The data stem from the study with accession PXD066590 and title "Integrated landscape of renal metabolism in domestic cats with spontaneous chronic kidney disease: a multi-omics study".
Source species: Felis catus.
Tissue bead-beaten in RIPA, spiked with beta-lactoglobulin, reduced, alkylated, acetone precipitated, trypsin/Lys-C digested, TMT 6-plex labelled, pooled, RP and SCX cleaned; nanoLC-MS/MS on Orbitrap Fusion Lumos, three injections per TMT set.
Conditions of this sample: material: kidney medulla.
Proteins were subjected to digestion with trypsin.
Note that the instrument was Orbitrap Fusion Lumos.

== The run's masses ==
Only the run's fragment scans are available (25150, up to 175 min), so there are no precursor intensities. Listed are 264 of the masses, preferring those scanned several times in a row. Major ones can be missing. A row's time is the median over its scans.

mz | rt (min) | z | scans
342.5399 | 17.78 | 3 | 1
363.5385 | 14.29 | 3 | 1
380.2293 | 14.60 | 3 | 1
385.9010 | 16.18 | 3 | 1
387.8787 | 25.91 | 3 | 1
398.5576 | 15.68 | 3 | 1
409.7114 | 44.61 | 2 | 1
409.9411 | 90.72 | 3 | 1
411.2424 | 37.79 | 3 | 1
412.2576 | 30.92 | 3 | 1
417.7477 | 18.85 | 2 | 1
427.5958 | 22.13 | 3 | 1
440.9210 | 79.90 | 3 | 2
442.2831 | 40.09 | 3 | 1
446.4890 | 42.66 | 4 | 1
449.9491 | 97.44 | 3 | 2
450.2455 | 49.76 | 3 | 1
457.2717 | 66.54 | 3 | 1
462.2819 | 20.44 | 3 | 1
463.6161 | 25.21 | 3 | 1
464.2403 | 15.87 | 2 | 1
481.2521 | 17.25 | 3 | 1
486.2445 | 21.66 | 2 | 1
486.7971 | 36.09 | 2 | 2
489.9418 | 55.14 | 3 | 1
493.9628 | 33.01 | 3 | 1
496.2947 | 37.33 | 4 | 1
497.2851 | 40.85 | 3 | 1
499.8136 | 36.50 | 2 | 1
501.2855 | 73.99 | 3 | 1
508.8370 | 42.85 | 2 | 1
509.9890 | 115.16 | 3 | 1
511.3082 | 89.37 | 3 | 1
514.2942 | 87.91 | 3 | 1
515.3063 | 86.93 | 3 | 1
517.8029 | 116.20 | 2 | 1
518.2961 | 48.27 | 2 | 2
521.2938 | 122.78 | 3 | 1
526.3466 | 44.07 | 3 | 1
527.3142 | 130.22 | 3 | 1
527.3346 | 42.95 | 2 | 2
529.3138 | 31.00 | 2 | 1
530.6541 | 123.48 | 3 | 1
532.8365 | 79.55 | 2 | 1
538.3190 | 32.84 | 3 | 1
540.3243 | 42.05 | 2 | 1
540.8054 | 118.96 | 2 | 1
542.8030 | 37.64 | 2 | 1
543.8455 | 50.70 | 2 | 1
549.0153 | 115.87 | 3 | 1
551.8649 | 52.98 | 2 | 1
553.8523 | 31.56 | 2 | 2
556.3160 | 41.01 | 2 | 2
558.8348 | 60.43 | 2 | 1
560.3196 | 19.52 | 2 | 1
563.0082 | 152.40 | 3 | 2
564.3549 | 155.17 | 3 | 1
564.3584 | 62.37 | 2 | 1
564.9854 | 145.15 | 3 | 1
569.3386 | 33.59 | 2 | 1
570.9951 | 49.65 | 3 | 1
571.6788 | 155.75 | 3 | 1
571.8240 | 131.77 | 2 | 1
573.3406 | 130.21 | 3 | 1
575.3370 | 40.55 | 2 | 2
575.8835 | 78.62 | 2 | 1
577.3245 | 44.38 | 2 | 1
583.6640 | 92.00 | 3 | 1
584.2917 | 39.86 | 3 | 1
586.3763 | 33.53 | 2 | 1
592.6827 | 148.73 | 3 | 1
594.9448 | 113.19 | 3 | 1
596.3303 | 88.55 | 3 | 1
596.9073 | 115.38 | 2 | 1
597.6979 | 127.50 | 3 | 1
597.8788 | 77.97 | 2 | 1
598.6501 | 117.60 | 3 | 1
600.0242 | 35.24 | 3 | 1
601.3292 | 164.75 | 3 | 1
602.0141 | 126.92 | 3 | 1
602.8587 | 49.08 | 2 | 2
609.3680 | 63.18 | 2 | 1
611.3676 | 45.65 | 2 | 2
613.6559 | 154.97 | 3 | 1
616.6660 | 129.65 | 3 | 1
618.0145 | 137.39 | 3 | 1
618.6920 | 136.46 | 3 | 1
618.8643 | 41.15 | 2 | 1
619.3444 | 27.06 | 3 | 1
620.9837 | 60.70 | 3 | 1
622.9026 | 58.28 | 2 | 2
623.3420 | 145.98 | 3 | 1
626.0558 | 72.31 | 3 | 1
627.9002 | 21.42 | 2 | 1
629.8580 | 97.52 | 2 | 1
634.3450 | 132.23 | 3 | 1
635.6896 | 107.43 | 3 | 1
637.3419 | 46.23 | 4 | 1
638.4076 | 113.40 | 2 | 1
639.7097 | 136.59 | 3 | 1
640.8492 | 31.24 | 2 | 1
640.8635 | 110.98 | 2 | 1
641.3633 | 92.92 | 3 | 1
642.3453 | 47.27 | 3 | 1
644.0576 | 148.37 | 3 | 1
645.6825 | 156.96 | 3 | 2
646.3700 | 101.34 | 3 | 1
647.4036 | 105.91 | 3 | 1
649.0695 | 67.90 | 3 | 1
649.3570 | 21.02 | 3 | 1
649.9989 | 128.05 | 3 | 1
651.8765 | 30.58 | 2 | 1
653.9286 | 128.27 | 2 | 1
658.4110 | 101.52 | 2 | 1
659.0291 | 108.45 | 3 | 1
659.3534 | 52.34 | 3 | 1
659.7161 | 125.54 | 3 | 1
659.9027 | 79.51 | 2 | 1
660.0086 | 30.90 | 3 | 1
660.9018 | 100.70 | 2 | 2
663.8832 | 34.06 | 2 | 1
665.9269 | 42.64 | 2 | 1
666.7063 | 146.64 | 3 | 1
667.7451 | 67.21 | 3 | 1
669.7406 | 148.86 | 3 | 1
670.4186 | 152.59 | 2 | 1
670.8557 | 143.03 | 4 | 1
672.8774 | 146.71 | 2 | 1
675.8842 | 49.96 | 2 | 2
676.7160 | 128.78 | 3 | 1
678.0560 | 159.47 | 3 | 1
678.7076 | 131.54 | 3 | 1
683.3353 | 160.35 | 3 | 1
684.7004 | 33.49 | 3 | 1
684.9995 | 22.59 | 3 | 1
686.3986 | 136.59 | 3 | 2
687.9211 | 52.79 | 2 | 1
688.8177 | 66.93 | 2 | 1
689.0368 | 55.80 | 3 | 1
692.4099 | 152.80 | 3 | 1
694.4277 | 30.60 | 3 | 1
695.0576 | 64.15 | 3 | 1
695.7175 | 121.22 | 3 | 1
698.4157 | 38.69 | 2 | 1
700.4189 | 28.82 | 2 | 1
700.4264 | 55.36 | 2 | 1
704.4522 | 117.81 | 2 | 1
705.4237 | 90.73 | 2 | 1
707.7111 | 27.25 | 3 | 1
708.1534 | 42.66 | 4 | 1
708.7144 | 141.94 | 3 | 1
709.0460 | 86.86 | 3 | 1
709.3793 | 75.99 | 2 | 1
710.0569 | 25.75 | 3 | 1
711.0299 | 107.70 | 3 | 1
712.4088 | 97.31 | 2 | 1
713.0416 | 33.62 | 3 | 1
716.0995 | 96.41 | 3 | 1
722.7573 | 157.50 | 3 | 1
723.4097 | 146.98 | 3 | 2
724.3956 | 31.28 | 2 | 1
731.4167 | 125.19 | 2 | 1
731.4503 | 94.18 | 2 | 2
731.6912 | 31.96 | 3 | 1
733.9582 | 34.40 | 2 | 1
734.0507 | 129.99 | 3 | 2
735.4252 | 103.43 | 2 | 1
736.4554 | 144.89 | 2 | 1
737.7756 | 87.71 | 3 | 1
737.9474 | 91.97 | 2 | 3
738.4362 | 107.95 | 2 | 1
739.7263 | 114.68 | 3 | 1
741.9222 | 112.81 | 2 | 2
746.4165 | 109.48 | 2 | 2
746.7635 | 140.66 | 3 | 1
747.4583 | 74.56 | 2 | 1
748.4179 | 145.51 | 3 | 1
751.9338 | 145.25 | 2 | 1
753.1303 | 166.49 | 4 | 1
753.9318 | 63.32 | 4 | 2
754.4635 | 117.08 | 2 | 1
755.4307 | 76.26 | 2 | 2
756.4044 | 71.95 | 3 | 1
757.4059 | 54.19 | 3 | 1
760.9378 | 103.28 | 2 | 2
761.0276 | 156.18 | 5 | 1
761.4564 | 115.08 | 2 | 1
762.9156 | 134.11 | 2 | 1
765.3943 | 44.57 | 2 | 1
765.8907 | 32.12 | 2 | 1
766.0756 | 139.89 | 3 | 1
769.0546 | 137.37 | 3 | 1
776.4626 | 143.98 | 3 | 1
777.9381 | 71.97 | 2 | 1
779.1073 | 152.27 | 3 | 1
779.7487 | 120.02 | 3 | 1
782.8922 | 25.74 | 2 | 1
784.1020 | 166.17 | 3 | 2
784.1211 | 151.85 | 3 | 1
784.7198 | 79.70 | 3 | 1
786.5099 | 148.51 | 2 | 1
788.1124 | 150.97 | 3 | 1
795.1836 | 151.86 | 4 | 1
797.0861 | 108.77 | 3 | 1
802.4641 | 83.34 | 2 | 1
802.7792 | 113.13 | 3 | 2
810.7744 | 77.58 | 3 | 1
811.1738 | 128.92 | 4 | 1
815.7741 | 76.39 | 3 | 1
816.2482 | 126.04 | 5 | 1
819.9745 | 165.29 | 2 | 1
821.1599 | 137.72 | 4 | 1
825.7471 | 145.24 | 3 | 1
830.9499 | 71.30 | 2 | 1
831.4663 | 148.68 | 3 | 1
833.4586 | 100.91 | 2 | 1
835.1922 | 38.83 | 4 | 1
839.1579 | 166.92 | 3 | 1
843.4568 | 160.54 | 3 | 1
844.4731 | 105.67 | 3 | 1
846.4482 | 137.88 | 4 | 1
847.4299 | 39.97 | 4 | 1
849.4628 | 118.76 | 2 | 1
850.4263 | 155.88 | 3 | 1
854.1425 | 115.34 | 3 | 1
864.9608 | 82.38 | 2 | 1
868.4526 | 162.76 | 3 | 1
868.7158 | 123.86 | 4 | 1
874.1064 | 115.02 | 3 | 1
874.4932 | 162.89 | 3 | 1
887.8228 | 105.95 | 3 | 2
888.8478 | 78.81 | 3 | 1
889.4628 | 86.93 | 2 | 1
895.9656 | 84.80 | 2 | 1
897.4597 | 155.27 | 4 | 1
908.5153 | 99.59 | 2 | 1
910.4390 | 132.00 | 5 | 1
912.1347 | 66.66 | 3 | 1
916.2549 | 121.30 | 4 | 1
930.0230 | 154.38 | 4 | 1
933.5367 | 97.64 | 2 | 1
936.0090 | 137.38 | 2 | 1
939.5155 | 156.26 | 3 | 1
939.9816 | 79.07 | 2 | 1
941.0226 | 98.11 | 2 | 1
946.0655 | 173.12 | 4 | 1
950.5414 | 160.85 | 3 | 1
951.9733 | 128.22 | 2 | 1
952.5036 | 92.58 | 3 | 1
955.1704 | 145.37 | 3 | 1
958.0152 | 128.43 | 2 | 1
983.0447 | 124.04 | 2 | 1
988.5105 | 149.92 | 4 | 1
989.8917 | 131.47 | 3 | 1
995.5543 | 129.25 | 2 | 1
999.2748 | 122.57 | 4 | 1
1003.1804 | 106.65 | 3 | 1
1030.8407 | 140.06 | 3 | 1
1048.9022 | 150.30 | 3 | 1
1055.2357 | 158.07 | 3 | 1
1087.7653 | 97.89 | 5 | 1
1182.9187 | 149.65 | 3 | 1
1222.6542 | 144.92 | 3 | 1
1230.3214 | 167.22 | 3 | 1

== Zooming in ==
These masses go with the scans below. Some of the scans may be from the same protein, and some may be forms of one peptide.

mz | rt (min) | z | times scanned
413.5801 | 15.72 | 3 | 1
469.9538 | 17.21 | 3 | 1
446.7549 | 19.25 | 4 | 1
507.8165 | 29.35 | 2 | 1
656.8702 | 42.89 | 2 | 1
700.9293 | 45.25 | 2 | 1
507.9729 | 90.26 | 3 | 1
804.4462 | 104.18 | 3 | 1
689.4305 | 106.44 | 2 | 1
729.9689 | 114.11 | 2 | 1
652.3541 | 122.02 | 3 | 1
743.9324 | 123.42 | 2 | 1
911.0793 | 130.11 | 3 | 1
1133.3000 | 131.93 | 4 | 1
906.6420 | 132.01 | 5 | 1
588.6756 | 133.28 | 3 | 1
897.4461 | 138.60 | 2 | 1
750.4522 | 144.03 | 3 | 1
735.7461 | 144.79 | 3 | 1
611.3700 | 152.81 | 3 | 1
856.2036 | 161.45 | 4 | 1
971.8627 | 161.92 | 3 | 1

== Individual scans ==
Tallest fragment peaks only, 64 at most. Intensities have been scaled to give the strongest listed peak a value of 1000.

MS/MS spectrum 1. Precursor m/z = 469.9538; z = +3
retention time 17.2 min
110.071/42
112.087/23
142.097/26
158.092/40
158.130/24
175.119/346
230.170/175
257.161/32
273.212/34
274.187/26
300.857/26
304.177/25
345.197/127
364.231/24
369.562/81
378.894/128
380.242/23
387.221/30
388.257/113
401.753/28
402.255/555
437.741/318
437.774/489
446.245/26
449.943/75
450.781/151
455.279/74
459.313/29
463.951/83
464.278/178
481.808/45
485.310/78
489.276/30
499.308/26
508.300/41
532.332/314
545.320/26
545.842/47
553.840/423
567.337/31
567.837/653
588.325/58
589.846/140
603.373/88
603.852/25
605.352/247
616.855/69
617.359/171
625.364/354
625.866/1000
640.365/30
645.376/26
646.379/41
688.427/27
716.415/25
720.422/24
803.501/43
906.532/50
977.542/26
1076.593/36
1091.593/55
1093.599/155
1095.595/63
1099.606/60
Annotation: 175.119 [y1 +R], 274.187 [y2 +V], 508.300 [y4 +PH], 605.352 [y5 +P], 481.808 [y6++ +K(tmt)], 532.332 [y7++ +T], 345.197 [b1 +(tmt)-D], 446.245 [b2 +T], 803.501 [b3 +K(tmt)], 402.255 [b3++], 450.781 [b4++ +P], 499.308 [b5++ +P], 567.837 [b6++ +H], 158.092 [y1-NH3], 257.161 [y2-NH3], 588.325 [y5-NH3], 463.951 [precursor-H2O+++], 464.278 [precursor-NH3+++], 459.313 [TK(tmt) internal], 110.071 [Imm-H], 112.087 [Imm-R-NH3], 230.170 [whole tag]
Leading candidate: (tmt)-DTK(tmt)PPHVR
P(correct): 0.99
Other contenders: none
Source protein: Carboxylic ester hydrolase (CES2, A0ABI7W7D5)

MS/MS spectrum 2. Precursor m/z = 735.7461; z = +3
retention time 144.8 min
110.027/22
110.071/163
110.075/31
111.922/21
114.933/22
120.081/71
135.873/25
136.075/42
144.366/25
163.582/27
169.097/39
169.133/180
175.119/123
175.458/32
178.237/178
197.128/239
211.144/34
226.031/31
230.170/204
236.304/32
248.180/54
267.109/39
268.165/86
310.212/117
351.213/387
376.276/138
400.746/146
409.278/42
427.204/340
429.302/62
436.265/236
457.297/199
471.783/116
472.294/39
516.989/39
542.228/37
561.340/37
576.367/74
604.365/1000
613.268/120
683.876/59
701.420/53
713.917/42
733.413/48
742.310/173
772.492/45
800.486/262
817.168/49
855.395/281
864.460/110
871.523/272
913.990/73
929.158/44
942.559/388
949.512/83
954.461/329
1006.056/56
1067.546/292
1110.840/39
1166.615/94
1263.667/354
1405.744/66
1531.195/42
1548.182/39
Annotation: 175.119 [y1 +R], 427.204 [y3 +HD], 542.228 [y4 +D], 613.268 [y5 +A], 742.310 [y6 +E], 855.395 [y7 +I], 954.461 [y8 +V], 1067.546 [y9 +L], 1166.615 [y10 +V], 1263.667 [y11 +P], 1405.744 [y13 +AA], 457.297 [b3 +(tmt)-GGL], 604.365 [b4 +F], 701.420 [b5 +P], 800.486 [b6 +V], 871.523 [b7 +A], 942.559 [b8 +A], 429.302 [a3], 576.367 [a4], 772.492 [a6], 169.097 [AP internal], 169.133 [PV-CO internal], 197.128 [PV internal], 268.165 [PVA internal], 310.212 [PVL internal], 409.278 [PVLV internal], 110.071 [Imm-H], 120.081 [Imm-F], 230.170 [whole tag]
Leading candidate: (tmt)-GGLFPVAAPVLVIEADHDR
P(correct): 0.99
Other contenders: none
Source protein: Deoxynucleoside kinase domain-containing protein (TK2, A0ABI7W428)

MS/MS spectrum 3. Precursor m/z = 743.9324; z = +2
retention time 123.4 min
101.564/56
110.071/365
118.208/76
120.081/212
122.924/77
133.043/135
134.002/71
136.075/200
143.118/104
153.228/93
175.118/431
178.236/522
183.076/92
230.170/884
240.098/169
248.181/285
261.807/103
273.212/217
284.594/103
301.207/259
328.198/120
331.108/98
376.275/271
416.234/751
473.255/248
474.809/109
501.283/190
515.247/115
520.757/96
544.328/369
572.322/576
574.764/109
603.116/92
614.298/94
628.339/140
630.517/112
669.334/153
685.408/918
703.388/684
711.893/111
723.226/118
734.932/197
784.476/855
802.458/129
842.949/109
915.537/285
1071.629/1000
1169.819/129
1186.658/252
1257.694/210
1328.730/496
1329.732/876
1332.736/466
Annotation: 175.118 [y1 +R], 703.388 [y7], 802.458 [y8 +V], 915.537 [y9 +L], 1071.629 [y11 +GV], 1186.658 [y12 +D], 301.207 [b1 +(tmt)-A], 416.234 [b2 +D], 473.255 [b3 +G], 572.322 [b4 +V], 685.408 [b5 +L], 784.476 [b6 +V], 328.198 [y3-NH3], 273.212 [a1], 544.328 [a4], 734.932 [precursor-H2O++], 120.081 [Imm-F], 230.170 [whole tag]
Leading candidate: (tmt)-ADGVLVPGGFGIR
P(correct): 0.99
Other contenders: none
Source protein: CTP synthase (CTPS2, A0ABI7W2S4)

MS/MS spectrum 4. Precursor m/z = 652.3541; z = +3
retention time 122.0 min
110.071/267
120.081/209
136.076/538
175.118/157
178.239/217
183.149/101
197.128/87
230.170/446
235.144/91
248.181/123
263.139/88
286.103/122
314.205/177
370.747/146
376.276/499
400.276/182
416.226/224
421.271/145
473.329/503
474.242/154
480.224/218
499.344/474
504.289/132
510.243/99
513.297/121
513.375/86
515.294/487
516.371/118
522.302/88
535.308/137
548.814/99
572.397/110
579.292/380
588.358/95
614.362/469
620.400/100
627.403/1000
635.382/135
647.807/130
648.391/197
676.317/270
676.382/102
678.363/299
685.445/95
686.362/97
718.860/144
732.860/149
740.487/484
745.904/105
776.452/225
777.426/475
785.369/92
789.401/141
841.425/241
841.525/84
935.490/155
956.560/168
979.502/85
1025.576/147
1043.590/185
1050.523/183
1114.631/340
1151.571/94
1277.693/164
Annotation: 175.118 [y1 +R], 480.224 [y4 +ASM(ox)], 579.292 [y5 +V], 678.363 [y6 +V], 841.425 [y7 +Y], 400.276 [b2 +(tmt)-IG], 499.344 [b3 +V], 627.403 [b4 +Q], 740.487 [b5 +L], 956.560 [b7 +TD], 1043.590 [b8 +S], 1114.631 [b9 +A], 1277.693 [b10 +Y], 416.226 [y4-CH4SO], 515.294 [y5-CH4SO], 614.362 [y6-CH4SO], 777.426 [y7-CH4SO], 935.490 [y9-CH4SO], 1050.523 [y10-CH4SO], 1151.571 [y11-CH4SO], 1025.576 [b8-H2O], 136.076 [Imm-Y], 230.170 [whole tag]
Leading candidate: (tmt)-IGVQLTDSAYVVASM(ox)R
P(correct): 0.99
Other contenders: none
Source protein: phosphoenolpyruvate carboxykinase (GTP) (PCK2, A0ABI7ZXR9)

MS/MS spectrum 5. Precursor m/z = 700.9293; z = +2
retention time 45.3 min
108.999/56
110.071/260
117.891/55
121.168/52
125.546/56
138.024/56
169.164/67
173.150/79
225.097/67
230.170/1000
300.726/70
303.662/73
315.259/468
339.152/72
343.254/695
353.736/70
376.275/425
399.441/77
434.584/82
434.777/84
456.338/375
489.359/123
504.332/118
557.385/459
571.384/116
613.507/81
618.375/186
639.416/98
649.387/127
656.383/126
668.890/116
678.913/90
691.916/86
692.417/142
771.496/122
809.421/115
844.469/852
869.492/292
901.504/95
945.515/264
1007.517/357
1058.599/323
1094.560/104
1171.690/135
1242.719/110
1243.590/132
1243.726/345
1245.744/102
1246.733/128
Annotation: 376.275 [y1 +K(tmt)], 504.332 [y2 +Q], 618.375 [y3 +N], 844.469 [y5 +PE], 945.515 [y6 +T], 1058.599 [y7 +L], 343.254 [b1 +(tmt)-I], 456.338 [b2 +L], 557.385 [b3 +T], 315.259 [a1], 691.916 [precursor-H2O++], 692.417 [precursor-NH3++], 230.170 [whole tag]
Leading candidate: (tmt)-ILTPENQK(tmt)
P(correct): 0.99
Other contenders: none
Source protein: Deoxynucleoside kinase domain-containing protein (TK2, A0ABI7W428)

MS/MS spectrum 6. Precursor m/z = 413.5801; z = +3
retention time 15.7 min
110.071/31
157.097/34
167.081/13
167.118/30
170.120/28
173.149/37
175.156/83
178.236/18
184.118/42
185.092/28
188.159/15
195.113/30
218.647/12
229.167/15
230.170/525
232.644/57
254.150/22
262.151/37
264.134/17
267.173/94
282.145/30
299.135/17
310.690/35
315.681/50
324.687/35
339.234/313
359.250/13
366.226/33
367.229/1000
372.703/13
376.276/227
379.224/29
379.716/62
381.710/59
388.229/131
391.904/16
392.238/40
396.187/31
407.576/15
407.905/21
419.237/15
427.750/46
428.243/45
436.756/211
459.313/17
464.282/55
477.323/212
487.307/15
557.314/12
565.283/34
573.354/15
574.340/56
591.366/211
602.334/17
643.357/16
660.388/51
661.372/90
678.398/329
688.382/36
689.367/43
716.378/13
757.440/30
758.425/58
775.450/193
Annotation: 376.276 [y1 +K(tmt)], 477.323 [y2 +T], 591.366 [y3 +N], 678.398 [y4 +S], 775.450 [y5 +P], 388.229 [y5++], 436.756 [y6++ +P], 367.229 [b1 +(tmt)-H], 184.118 [b1++], 464.282 [b2 +P], 232.644 [b2++], 324.687 [b4++ +PS], 381.710 [b5++ +N], 359.250 [y1-NH3], 459.313 [y2-H2O], 573.354 [y3-H2O], 574.340 [y3-NH3], 660.388 [y4-H2O], 661.372 [y4-NH3], 757.440 [y5-H2O], 758.425 [y5-NH3], 379.224 [y5-H2O++], 379.716 [y5-NH3++], 427.750 [y6-H2O++], 428.243 [y6-NH3++], 315.681 [b4-H2O++], 372.703 [b5-H2O++], 339.234 [a1], 407.576 [precursor-H2O+++], 407.905 [precursor-NH3+++], 157.097 [PS-CO internal], 167.081 [PS-H2O internal], 167.118 [PP-CO internal], 185.092 [PS internal], 195.113 [PP internal], 264.134 [PPS-H2O internal], 282.145 [PPS internal], 299.135 [PSN internal], 396.187 [PPSN internal], 110.071 [Imm-H], 230.170 [whole tag]
Leading candidate: (tmt)-HPPSNTK(tmt)
P(correct): 0.99
Other contenders: none
Source protein: Ig-like domain-containing protein (A0ABI7Y1J8)

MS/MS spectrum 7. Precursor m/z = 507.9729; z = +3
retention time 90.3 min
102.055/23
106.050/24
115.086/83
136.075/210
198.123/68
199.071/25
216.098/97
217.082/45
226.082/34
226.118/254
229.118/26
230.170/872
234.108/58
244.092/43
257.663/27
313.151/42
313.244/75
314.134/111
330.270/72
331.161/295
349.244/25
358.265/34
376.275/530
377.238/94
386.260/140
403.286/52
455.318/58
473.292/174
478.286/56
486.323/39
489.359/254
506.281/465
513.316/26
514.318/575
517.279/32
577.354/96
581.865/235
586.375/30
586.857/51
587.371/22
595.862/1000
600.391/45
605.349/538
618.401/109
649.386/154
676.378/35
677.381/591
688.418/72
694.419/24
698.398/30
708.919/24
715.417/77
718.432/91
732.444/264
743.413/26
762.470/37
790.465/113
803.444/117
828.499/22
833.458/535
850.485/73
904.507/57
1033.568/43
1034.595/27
Annotation: 376.275 [y1 +K(tmt)], 489.359 [y2 +L], 486.323 [b2 +K(tmt)Q], 587.371 [b3 +T], 517.279 [b7++], 358.265 [y1-H2O], 330.270 [a1], 230.170 [whole tag]
Leading candidate: K(tmt)QTPSDFLK(tmt)
P(correct): 0.45
Other contenders: none
Source protein: Sm domain-containing protein (LSM6, A0ABI7YRH7), if the peptide is right

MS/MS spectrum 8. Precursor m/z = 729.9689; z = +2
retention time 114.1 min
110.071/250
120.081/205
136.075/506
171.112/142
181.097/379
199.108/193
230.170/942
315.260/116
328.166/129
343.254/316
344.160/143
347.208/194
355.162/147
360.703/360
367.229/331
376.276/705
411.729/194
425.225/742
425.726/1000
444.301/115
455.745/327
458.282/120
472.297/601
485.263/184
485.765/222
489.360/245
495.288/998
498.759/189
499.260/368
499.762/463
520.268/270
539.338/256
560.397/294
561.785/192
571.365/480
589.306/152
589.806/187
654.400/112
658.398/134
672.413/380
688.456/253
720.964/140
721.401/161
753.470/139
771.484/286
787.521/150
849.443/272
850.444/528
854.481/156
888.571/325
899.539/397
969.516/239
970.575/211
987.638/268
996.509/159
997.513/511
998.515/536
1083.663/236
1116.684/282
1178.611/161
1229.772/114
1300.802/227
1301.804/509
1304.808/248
Annotation: 376.276 [y1 +K(tmt)], 489.360 [y2 +L], 560.397 [y3 +A], 688.456 [y4 +Q], 787.521 [y5 +V], 888.571 [y6 +T], 987.638 [y7 +V], 1116.684 [y8 +E], 343.254 [b1 +(tmt)-L], 472.297 [b2 +E], 571.365 [b3 +V], 672.413 [b4 +T], 771.484 [b5 +V], 899.539 [b6 +Q], 970.575 [b7 +A], 1083.663 [b8 +L], 654.400 [b4-H2O], 753.470 [b5-H2O], 315.260 [a1], 444.301 [a2], 720.964 [precursor-H2O++], 230.170 [whole tag]
Leading candidate: (tmt)-LEVTVQALK(tmt)
P(correct): 0.99
Other contenders: none
Source protein: Myosin heavy chain 14 (MYH14, A0ABI8A7B1)

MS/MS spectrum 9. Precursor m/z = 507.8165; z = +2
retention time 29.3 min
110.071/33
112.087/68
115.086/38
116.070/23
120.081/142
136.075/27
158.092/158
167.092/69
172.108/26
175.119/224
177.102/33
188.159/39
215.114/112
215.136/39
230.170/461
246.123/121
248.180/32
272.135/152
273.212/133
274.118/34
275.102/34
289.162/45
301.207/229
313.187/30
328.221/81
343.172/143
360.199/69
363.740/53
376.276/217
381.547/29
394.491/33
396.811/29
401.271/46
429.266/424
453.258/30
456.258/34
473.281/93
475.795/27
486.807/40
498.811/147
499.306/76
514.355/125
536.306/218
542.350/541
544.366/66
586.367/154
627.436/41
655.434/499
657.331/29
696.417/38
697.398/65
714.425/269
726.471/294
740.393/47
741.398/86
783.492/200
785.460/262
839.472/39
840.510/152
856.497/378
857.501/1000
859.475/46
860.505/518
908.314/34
Annotation: 175.119 [y1 +R], 289.162 [y3 +GG], 360.199 [y4 +A], 473.281 [y5 +L], 586.367 [y6 +I], 714.425 [y7 +Q], 301.207 [b1 +(tmt)-A], 429.266 [b2 +Q], 542.350 [b3 +I], 655.434 [b4 +L], 726.471 [b5 +A], 783.492 [b6 +G], 840.510 [b7 +G], 158.092 [y1-NH3], 215.114 [y2-NH3], 272.135 [y3-NH3], 343.172 [y4-NH3], 456.258 [y5-NH3], 697.398 [y7-NH3], 273.212 [a1], 401.271 [a2], 514.355 [a3], 627.436 [a4], 498.811 [precursor-H2O++], 499.306 [precursor-NH3++], 112.087 [Imm-R-NH3], 230.170 [whole tag]
Leading candidate: (tmt)-AQILAGGR
P(correct): 0.99
Other contenders: none
Source protein: Succinate--CoA ligase [GDP-forming] subunit beta, mitochondrial (SUCLG2, A0ABI7W7C0)

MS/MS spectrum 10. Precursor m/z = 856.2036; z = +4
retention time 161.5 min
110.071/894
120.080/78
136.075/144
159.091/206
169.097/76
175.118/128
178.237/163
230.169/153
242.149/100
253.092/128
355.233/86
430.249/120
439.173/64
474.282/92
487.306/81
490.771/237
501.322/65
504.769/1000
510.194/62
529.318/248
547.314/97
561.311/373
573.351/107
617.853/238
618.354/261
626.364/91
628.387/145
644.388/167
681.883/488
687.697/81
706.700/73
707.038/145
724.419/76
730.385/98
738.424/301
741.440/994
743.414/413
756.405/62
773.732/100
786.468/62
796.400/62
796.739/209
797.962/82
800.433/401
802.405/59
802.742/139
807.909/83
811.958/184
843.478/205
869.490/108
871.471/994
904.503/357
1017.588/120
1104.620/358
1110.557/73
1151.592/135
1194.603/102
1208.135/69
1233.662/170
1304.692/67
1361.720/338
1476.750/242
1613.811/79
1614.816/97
Annotation: 175.118 [y1 +R], 474.282 [y3 +WL], 573.351 [y4 +V], 644.388 [y5 +A], 741.440 [y6 +P], 904.503 [y7 +Y], 1017.588 [y8 +L], 1104.620 [y9 +S], 1233.662 [y10 +E], 1304.692 [y11 +A], 1361.720 [y12 +G], 1476.750 [y13 +D], 1613.811 [y14 +H], 430.249 [b2 +(tmt)-AE], 529.318 [b3 +V], 628.387 [b4 +V], 743.414 [b5 +D], 800.433 [b6 +G], 871.471 [b7 +A], 504.769 [b8++ +H], 561.311 [b9++ +L], 617.853 [b10++ +L], 681.883 [b11++ +Q], 738.424 [b12++ +L], 811.958 [b13++ +F], 687.697 [b16+++ +WHD], 706.700 [b17+++ +G], 730.385 [b18+++ +A], 802.405 [b20+++ +ES], 724.419 [y6-NH3], 1194.603 [b20-NH3++], 501.322 [a3], 843.478 [a7], 169.097 [PA internal], 242.149 [LQ internal], 253.092 [HD internal], 355.233 [LLQ internal], 439.173 [WHD internal], 110.071 [Imm-H], 120.080 [Imm-F], 136.075 [Imm-Y], 159.091 [Imm-W], 230.169 [whole tag], 618.354 [b10++ isotope], 707.038 [b17+++ isotope], 802.742 [b20+++ isotope], 1614.816 [y14 isotope]
Leading candidate: (tmt)-AEVVDGAHLLQLFWHDGAESLYPAVWLR
P(correct): 0.99
Other contenders: none
Source protein: gamma-butyrobetaine dioxygenase (BBOX1, A0ABI7XT10)

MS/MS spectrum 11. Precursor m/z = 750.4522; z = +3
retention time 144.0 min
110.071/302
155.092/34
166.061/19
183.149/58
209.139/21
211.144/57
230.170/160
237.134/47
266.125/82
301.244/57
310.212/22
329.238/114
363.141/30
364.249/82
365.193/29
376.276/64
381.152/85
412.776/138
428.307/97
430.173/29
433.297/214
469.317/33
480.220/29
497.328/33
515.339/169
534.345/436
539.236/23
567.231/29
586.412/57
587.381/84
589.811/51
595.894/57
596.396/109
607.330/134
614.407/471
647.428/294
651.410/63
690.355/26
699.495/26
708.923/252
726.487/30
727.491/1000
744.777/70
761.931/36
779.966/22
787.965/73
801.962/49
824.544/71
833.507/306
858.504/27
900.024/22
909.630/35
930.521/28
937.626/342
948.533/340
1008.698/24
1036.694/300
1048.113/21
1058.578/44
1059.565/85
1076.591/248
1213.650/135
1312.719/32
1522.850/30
Annotation: 376.276 [y1 +K(tmt)], 433.297 [y2 +G], 534.345 [y3 +T], 647.428 [y4 +L], 833.507 [y5 +W], 948.533 [y6 +D], 1076.591 [y7 +Q], 1213.650 [y8 +H], 607.330 [y8++], 1312.719 [y9 +V], 1522.850 [y11 +PI], 761.931 [y11++], 329.238 [b1 +(tmt)-V], 428.307 [b2 +V], 515.339 [b3 +S], 614.407 [b4 +V], 727.491 [b5 +L], 824.544 [b6 +P], 937.626 [b7 +I], 1036.694 [b8 +V], 587.381 [b9++ +H], 651.410 [b10++ +Q], 708.923 [b11++ +D], 801.962 [b12++ +W], 858.504 [b13++ +L], 930.521 [y6-H2O], 1058.578 [y7-H2O], 1059.565 [y7-NH3], 497.328 [b3-H2O], 596.396 [b4-H2O], 900.024 [b14-H2O++], 301.244 [a1], 586.412 [a4], 699.495 [a5], 909.630 [a7], 1008.698 [a8], 744.777 [precursor-NH3+++], 183.149 [LP-CO internal], 209.139 [VH-CO internal], 211.144 [LP internal], 237.134 [VH internal], 266.125 [HQ internal], 310.212 [VLP internal], 365.193 [VHQ internal], 381.152 [HQD internal], 430.173 [QDW internal], 480.220 [VHQD internal], 567.231 [HQDW internal], 690.355 [PIVHQD internal], 110.071 [Imm-H], 230.170 [whole tag]
Leading candidate: (tmt)-VVSVLPIVHQDWLTGK(tmt)
P(correct): 0.99
Other contenders: none
Source protein: a variant or close relative of Ig-like domain-containing protein (A0ABI7Y1J8)

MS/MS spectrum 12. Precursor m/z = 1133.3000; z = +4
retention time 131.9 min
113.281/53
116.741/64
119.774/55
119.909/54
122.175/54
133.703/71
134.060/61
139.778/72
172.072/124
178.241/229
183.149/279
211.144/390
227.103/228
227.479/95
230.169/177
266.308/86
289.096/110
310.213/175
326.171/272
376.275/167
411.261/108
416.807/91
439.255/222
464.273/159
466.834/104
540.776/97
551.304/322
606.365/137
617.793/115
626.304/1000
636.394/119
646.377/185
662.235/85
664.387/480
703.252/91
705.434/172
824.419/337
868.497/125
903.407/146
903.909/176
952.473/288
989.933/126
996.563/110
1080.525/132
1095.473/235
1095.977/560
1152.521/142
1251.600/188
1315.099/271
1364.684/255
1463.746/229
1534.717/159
Annotation: 376.275 [y1 +K(tmt)], 606.365 [y3 +TE], 705.434 [y4 +V], 868.497 [y5 +Y], 996.563 [y6 +Q], 903.407 [y12++], 1095.473 [y16++], 464.273 [b2 +(tmt)-YA], 551.304 [b3 +S], 664.387 [b4 +I], 824.419 [b5 +C(cam)], 952.473 [b6 +Q], 1080.525 [b7 +Q], 1251.600 [b9 +NG], 1364.684 [b10 +L], 1463.746 [b11 +V], 646.377 [b4-H2O], 636.394 [a4], 310.213 [LVP internal], 326.171 [VEP internal], 439.255 [PIVE internal], 230.169 [whole tag], 903.909 [y12++ isotope], 1095.977 [y16++ isotope]
Leading candidate: (tmt)-YASIC(cam)QQNGLVPIVEPEVLPDGDHDMEHC(cam)QYVTEK(tmt) selected as M+1
P(correct): 0.80
Other contenders: none
Source protein: Fructose-bisphosphate aldolase (ALDOB, A0ABI7WN22), if the peptide is right

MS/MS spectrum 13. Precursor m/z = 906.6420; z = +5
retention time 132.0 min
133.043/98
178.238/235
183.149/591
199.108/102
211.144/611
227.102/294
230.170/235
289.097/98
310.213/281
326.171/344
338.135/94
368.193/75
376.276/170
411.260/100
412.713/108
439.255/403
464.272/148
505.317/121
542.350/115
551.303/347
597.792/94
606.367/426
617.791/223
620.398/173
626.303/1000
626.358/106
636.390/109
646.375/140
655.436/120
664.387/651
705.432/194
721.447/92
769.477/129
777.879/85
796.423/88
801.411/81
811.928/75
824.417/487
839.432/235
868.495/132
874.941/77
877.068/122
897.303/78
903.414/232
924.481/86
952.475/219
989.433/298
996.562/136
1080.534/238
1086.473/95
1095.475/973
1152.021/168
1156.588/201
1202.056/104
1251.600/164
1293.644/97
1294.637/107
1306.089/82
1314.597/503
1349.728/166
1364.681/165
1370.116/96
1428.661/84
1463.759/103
Annotation: 376.276 [y1 +K(tmt)], 505.317 [y2 +E], 606.367 [y3 +T], 705.432 [y4 +V], 868.495 [y5 +Y], 996.562 [y6 +Q], 1156.588 [y7 +C(cam)], 1293.644 [y8 +H], 903.414 [y12++], 989.433 [y14++ +GD], 1095.475 [y16++ +PD], 1152.021 [y17++ +L], 1314.597 [y20++ +PEV], 1428.661 [y22++ +VE], 464.272 [b2 +(tmt)-YA], 551.303 [b3 +S], 664.387 [b4 +I], 824.417 [b5 +C(cam)], 952.475 [b6 +Q], 1080.534 [b7 +Q], 1251.600 [b9 +NG], 1364.681 [b10 +L], 1463.759 [b11 +V], 1086.473 [y16-H2O++], 1306.089 [y20-NH3++], 1370.116 [y21-H2O++], 646.375 [b4-H2O], 636.390 [a4], 796.423 [a5], 924.481 [a6], 183.149 [PI-CO internal], 199.108 [EP-CO internal], 211.144 [PI internal], 227.102 [EP internal], 289.097 [C(cam)Q internal], 310.213 [LVP internal], 326.171 [VEP internal], 439.255 [PIVE internal], 133.043 [Imm-C(cam)], 230.170 [whole tag], 1294.637 [y8 isotope]
Leading candidate: (tmt)-YASIC(cam)QQNGLVPIVEPEVLPDGDHDMEHC(cam)QYVTEK(tmt)
P(correct): 0.99
Other contenders: none
Source protein: Fructose-bisphosphate aldolase (ALDOB, A0ABI7WN22)

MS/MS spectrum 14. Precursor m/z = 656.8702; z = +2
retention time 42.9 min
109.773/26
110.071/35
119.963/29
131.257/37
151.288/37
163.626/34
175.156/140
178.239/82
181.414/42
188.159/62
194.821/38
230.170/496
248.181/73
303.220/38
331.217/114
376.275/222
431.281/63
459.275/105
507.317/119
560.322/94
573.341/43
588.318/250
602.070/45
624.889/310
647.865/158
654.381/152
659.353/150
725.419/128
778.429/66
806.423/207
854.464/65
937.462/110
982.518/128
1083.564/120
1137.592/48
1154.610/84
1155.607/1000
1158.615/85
Annotation: 376.275 [y1 +K(tmt)], 507.317 [y2 +M], 654.381 [y3 +F], 725.419 [y4 +A], 854.464 [y5 +E], 982.518 [y6 +Q], 331.217 [b1 +(tmt)-T], 459.275 [b2 +Q], 588.318 [b3 +E], 659.353 [b4 +A], 806.423 [b5 +F], 937.462 [b6 +M], 303.220 [a1], 431.281 [a2], 560.322 [a3], 778.429 [a5], 647.865 [precursor-H2O++], 230.170 [whole tag]
Leading candidate: (tmt)-TQEAFMK(tmt)
P(correct): 0.99
Other contenders: none
Source protein: Fructose-bisphosphate aldolase (ALDOB, A0ABI7WN22)

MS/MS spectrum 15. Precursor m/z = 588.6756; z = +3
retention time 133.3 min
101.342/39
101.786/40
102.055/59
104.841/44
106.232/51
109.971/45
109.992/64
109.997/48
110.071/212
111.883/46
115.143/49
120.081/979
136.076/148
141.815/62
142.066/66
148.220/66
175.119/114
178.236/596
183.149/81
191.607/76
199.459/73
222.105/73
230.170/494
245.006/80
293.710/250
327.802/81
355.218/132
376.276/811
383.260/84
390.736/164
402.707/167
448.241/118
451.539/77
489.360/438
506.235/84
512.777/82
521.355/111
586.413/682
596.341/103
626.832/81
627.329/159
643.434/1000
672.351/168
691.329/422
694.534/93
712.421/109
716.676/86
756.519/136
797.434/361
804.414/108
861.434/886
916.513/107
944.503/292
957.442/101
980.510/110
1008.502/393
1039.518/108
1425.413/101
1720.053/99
Annotation: 376.276 [y1 +K(tmt)], 489.360 [y2 +L], 586.413 [y3 +P], 293.710 [y3++], 643.434 [y4 +G], 756.519 [y5 +L], 448.241 [b2 +(tmt)-M(ox)A], 691.329 [b4 +EN], 804.414 [b5 +L], 861.434 [b6 +G], 1008.502 [b7 +F], 627.329 [b4-CH4SO], 797.434 [b6-CH4SO], 944.503 [b7-CH4SO], 980.510 [a7], 102.055 [Imm-E], 120.081 [Imm-F], 230.170 [whole tag]
Leading candidate: (tmt)-M(ox)AENLGFLGPLK(tmt)
P(correct): 0.99
Other contenders: none
Source protein: Succinate--CoA ligase [GDP-forming] subunit beta, mitochondrial (SUCLG2, A0ABI7W7C0)

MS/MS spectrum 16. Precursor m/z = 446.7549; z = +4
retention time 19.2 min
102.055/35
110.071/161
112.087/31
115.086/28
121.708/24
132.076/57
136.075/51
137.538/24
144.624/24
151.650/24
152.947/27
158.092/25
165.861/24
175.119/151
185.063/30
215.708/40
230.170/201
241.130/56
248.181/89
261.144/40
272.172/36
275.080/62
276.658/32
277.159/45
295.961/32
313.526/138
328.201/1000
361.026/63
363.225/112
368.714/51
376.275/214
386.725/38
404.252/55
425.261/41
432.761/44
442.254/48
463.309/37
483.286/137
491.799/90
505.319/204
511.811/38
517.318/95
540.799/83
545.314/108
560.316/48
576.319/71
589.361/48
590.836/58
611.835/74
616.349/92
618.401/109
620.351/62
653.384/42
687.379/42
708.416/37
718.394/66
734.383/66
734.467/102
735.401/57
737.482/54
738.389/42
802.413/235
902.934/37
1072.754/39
Annotation: 175.119 [y1 +R], 272.172 [y2 +P], 363.225 [y6++], 491.799 [y8++ +TR], 328.201 [y8+++], 620.351 [y11++ +AAD], 545.314 [b3 +(tmt)-ESV], 616.349 [b4 +A], 687.379 [b5 +A], 802.413 [b6 +D], 158.092 [y1-NH3], 708.416 [y6-NH3], 432.761 [y7-NH3++], 483.286 [y8-NH3++], 540.799 [y9-NH3++], 576.319 [y10-NH3++], 611.835 [y11-NH3++], 517.318 [a3], 442.254 [precursor-H2O++++], 102.055 [Imm-E], 112.087 [Imm-R-NH3], 230.170 [whole tag]
Leading candidate: (tmt)-ESVAADTRPTVRPR
P(correct): 0.99
Other contenders: none
Source protein: NADH dehydrogenase [ubiquinone] iron-sulfur protein 3, mitochondrial (NDUFS3, A0ABI7Y8K6)

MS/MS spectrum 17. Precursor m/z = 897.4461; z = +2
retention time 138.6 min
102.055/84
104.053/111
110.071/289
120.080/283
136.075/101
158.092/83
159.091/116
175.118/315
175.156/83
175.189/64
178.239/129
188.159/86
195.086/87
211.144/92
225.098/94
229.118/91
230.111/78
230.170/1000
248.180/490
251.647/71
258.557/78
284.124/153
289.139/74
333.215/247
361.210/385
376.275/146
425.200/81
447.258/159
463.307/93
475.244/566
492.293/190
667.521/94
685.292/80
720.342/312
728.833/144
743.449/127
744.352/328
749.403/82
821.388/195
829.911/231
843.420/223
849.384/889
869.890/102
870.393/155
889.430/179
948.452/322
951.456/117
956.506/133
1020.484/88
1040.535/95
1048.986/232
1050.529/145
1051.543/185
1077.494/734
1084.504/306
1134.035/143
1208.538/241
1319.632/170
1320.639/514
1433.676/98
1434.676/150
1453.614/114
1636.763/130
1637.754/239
Annotation: 175.118 [y1 +R], 475.244 [y3 +NW], 951.456 [y7], 1050.529 [y8 +V], 361.210 [b1 +(tmt)-M], 744.352 [b5], 843.420 [b6 +V], 956.506 [b7 +I], 1319.632 [b10 +TFD], 1433.676 [b11 +N], 158.092 [y1-NH3], 1040.535 [b8-NH3], 333.215 [a1], 447.258 [a2], 104.053 [Imm-M], 120.080 [Imm-F], 159.091 [Imm-W], 230.170 [whole tag], 1434.676 [b11 isotope]
Leading candidate: (tmt)-MNPGDVITFDNWR
P(correct): 0.99
Other contenders: none
Source protein: gamma-butyrobetaine dioxygenase (BBOX1, A0ABI7XT10)

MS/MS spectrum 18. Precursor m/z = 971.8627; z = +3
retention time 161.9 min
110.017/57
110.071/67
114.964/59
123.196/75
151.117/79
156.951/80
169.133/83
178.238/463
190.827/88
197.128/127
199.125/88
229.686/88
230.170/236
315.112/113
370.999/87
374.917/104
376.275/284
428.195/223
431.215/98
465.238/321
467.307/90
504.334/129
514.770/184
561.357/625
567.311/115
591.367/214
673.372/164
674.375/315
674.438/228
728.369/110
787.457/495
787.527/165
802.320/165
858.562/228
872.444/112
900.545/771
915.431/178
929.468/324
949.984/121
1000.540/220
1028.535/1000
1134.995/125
Annotation: 376.275 [y1 +K(tmt)], 504.334 [y2 +Q], 561.357 [y3 +G], 674.438 [y4 +L], 787.527 [y5 +L], 858.562 [y6 +A], 567.311 [b3 +(tmt)-AEH], 872.444 [b6 +SFA], 929.468 [b7 +G], 465.238 [b7++], 1028.535 [b8 +V], 514.770 [b8++], 728.369 [b12++], 915.431 [b15++ +MDQ], 1000.540 [a8], 169.133 [VP-CO internal], 197.128 [VP internal], 315.112 [PC(cam)G internal], 428.195 [PC(cam)GI internal], 110.071 [Imm-H], 230.170 [whole tag]
Leading candidate: (tmt)-AEHSFAGVPC(cam)GIMDQLIALLGQK(tmt)
P(correct): 0.99
Other contenders: none
Source protein: Galactokinase 1 (GALK1, A0ABI8ADP9)

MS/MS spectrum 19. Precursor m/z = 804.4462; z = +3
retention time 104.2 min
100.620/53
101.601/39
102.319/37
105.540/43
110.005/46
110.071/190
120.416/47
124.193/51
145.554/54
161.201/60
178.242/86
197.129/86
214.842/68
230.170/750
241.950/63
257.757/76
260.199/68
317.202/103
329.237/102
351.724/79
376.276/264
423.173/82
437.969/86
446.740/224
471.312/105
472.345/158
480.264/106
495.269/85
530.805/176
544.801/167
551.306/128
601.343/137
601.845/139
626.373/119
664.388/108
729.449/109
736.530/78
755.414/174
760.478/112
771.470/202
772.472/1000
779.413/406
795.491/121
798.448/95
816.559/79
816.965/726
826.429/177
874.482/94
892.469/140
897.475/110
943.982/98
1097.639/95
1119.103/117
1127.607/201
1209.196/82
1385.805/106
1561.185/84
Annotation: 376.276 [y1 +K(tmt)], 760.478 [y5], 816.965 [y11++], 874.482 [y12++ +N(deam)], 317.202 [b1 +(tmt)-S], 480.264 [b2 +Y], 551.306 [b3 +A], 664.388 [b4 +L], 779.413 [b5 +N(deam)], 826.429 [b11++], 897.475 [b13++ +AA], 798.448 [precursor-H2O+++], 230.170 [whole tag]
Leading candidate: (tmt)-SYALN(deam)GK(tmt)EEAEAALEK(tmt)
P(correct): 0.99
Other contenders: none
Source protein: Regulator of microtubule dynamics protein 3 (RMDN3, A0ABI7XJ25)

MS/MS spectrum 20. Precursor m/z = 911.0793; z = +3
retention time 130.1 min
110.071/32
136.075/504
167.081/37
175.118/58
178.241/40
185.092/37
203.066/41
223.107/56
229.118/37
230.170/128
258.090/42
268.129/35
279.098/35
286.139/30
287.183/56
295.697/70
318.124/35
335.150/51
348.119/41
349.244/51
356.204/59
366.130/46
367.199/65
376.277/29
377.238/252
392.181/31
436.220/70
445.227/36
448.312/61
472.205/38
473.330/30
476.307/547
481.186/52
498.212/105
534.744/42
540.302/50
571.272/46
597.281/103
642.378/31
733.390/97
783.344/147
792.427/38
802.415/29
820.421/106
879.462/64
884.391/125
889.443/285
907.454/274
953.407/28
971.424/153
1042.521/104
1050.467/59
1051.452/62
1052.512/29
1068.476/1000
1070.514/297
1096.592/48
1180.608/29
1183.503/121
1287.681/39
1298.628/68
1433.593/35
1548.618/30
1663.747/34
Annotation: 175.118 [y1 +R], 335.150 [y2 +C(cam)], 498.212 [y3 +Y], 597.281 [y4 +V], 783.344 [y6 +GE], 884.391 [y7 +T], 971.424 [y8 +S], 1068.476 [y9 +P], 534.744 [y9++], 1183.503 [y10 +D], 1433.593 [y12 +SY], 1548.618 [y13 +D], 377.238 [b1 +(tmt)-F], 476.307 [b2 +V], 733.390 [b4 +PC(cam)], 820.421 [b5 +S], 907.454 [b6 +S], 1070.514 [b7 +Y], 1298.628 [b9 +ID], 1663.747 [b12 +SYD], 318.124 [y2-NH3], 481.186 [y3-NH3], 953.407 [y8-H2O], 1050.467 [y9-H2O], 1051.452 [y9-NH3], 802.415 [b5-H2O], 889.443 [b6-H2O], 1052.512 [b7-H2O], 349.244 [a1], 448.312 [a2], 792.427 [a5], 879.462 [a6], 1042.521 [a7], 167.081 [PS-H2O internal], 185.092 [PS internal], 203.066 [DS internal], 229.118 [ID internal], 258.090 [PC(cam) internal], 268.129 [PST-H2O internal], 279.098 [YD internal], 286.139 [PST internal], 348.119 [DSY-H2O internal], 366.130 [DSY internal], 392.181 [YID internal], 472.205 [PSTGE internal], 571.272 [PSTGEV internal], 136.075 [Imm-Y], 230.170 [whole tag]
Leading candidate: (tmt)-FVPC(cam)SSYIDSYDPSTGEVYC(cam)R
P(correct): 0.99
Other contenders: none
Source protein: Aldehyde dehydrogenase domain-containing protein (ALDH8A1, A0ABI7X8L8)

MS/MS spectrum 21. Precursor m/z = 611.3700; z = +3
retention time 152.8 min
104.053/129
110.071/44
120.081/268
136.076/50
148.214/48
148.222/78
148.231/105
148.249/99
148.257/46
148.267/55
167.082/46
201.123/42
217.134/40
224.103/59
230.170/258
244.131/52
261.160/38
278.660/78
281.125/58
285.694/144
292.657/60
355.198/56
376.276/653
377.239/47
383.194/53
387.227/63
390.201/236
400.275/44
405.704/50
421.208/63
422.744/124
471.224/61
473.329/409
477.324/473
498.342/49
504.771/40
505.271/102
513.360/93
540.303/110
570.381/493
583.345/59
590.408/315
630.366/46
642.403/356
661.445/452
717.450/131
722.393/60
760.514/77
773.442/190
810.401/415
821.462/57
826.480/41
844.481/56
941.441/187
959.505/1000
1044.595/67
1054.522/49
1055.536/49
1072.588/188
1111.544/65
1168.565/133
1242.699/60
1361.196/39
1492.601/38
Annotation: 376.276 [y1 +K(tmt)], 477.324 [y2 +T], 590.408 [y3 +I], 661.445 [y4 +A], 760.514 [y5 +V], 400.275 [b2 +(tmt)-GI], 513.360 [b3 +I], 642.403 [b4 +E], 773.442 [b5 +M], 844.481 [b6 +A], 959.505 [b7 +D], 1072.588 [b8 +L], 1242.699 [b10 +VA], 1044.595 [a8], 104.053 [Imm-M], 230.170 [whole tag]
Leading candidate: (tmt)-GIIEMADLVAITK(tmt)
P(correct): 0.99
Other contenders: none
Source protein: Metabolism of cobalamin associated A (MMAA, A0ABI7ZM88)

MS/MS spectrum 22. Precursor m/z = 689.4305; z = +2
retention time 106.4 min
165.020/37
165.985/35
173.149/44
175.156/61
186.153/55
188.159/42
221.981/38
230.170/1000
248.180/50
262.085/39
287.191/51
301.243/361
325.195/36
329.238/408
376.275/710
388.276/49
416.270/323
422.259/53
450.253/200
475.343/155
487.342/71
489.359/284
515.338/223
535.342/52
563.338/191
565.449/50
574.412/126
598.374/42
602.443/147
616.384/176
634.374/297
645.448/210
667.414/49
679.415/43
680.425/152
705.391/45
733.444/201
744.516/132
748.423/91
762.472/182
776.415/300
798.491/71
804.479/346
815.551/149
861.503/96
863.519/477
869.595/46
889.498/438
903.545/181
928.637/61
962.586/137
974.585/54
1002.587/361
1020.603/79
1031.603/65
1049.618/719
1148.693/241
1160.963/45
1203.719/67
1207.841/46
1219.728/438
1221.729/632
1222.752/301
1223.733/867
Annotation: 376.275 [y1 +K(tmt)], 489.359 [y2 +I], 602.443 [y3 +L], 762.472 [y4 +C(cam)], 863.519 [y5 +T], 962.586 [y6 +V], 1049.618 [y7 +S], 329.238 [b1 +(tmt)-V], 416.270 [b2 +S], 515.338 [b3 +V], 616.384 [b4 +T], 776.415 [b5 +C(cam)], 889.498 [b6 +L], 1002.587 [b7 +I], 1031.603 [y7-H2O], 598.374 [b4-H2O], 301.243 [a1], 388.276 [a2], 487.342 [a3], 748.423 [a5], 861.503 [a6], 974.585 [a7], 680.425 [precursor-H2O++], 262.085 [TC(cam) internal], 230.170 [whole tag]
Leading candidate: (tmt)-VSVTC(cam)LIK(tmt)
P(correct): 0.99
Other contenders: none
Source protein: a variant or close relative of Ig-like domain-containing protein (A0ABI7Y1J8)
Probably mixed in: (tmt)-GYLAVAVVK(tmt), 2+, precursor 689.45. Ions: 450.253 [b2], 475.343 [y2], 563.338 [b3], 574.412 [y3], 634.374 [b4], 645.448 [y4], 733.444 [b5], 744.516 [y5], 804.479 [b6], 815.551 [y6], 903.545 [b7], 928.637 [y7]

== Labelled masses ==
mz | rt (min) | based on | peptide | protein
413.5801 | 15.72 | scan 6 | (tmt)-HPPSNTK(tmt) | Ig-like domain-containing protein (A0ABI7Y1J8)
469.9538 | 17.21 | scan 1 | (tmt)-DTK(tmt)PPHVR | CES2
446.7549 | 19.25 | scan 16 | (tmt)-ESVAADTRPTVRPR | NDUFS3
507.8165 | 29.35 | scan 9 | (tmt)-AQILAGGR | SUCLG2
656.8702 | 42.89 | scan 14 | (tmt)-TQEAFMK(tmt) | ALDOB
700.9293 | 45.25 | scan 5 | (tmt)-ILTPENQK(tmt) | TK2
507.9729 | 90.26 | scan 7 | K(tmt)QTPSDFLK(tmt) (only a guess) | LSM6, if the peptide is right
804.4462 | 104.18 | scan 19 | (tmt)-SYALN(deam)GK(tmt)EEAEAALEK(tmt) | RMDN3
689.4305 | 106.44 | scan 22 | (tmt)-VSVTC(cam)LIK(tmt) | a variant or close relative of Ig-like domain-containing protein (A0ABI7Y1J8)
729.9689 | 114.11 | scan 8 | (tmt)-LEVTVQALK(tmt) | MYH14
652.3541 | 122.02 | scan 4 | (tmt)-IGVQLTDSAYVVASM(ox)R | PCK2
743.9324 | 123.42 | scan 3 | (tmt)-ADGVLVPGGFGIR | CTPS2
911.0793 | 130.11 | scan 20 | (tmt)-FVPC(cam)SSYIDSYDPSTGEVYC(cam)R | ALDH8A1
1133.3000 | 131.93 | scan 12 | (tmt)-YASIC(cam)QQNGLVPIVEPEVLPDGDHDMEHC(cam)QYVTEK(tmt) selected as M+1 (uncertain) | ALDOB, if the peptide is right
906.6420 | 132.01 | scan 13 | (tmt)-YASIC(cam)QQNGLVPIVEPEVLPDGDHDMEHC(cam)QYVTEK(tmt) | ALDOB
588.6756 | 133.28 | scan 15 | (tmt)-M(ox)AENLGFLGPLK(tmt) | SUCLG2
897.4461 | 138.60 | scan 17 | (tmt)-MNPGDVITFDNWR | BBOX1
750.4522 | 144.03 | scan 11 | (tmt)-VVSVLPIVHQDWLTGK(tmt) | a variant or close relative of Ig-like domain-containing protein (A0ABI7Y1J8)
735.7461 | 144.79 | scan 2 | (tmt)-GGLFPVAAPVLVIEADHDR | TK2
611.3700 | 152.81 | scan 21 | (tmt)-GIIEMADLVAITK(tmt) | MMAA
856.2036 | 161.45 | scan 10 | (tmt)-AEVVDGAHLLQLFWHDGAESLYPAVWLR | BBOX1
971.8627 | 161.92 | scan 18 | (tmt)-AEHSFAGVPC(cam)GIMDQLIALLGQK(tmt) | GALK1

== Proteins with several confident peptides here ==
- Scans 2 and 5: 2 peptides of Deoxynucleoside kinase domain-containing protein (TK2, A0ABI7W428). These scans cover residues 282-300 and 314-321 of its 324 residues.
- Scans 6, 11 and 22: 3 peptides of Ig-like domain-containing protein (A0ABI7Y1J8) or of its close relatives.
- Scans 9 and 15: 2 peptides of Succinate--CoA ligase [GDP-forming] subunit beta, mitochondrial (SUCLG2, A0ABI7W7C0). These scans cover residues 84-91 and 207-218 of its 454 residues.
- Scans 10 and 17: 2 peptides of gamma-butyrobetaine dioxygenase (BBOX1, A0ABI7XT10). These scans cover residues 8-35 and 332-344 of its 387 residues.
- Scans 13 and 14: 2 peptides of Fructose-bisphosphate aldolase (ALDOB, A0ABI7WN22). These scans cover residues 202-236 and 352-358 of its 392 residues. Scan 12 may belong here too.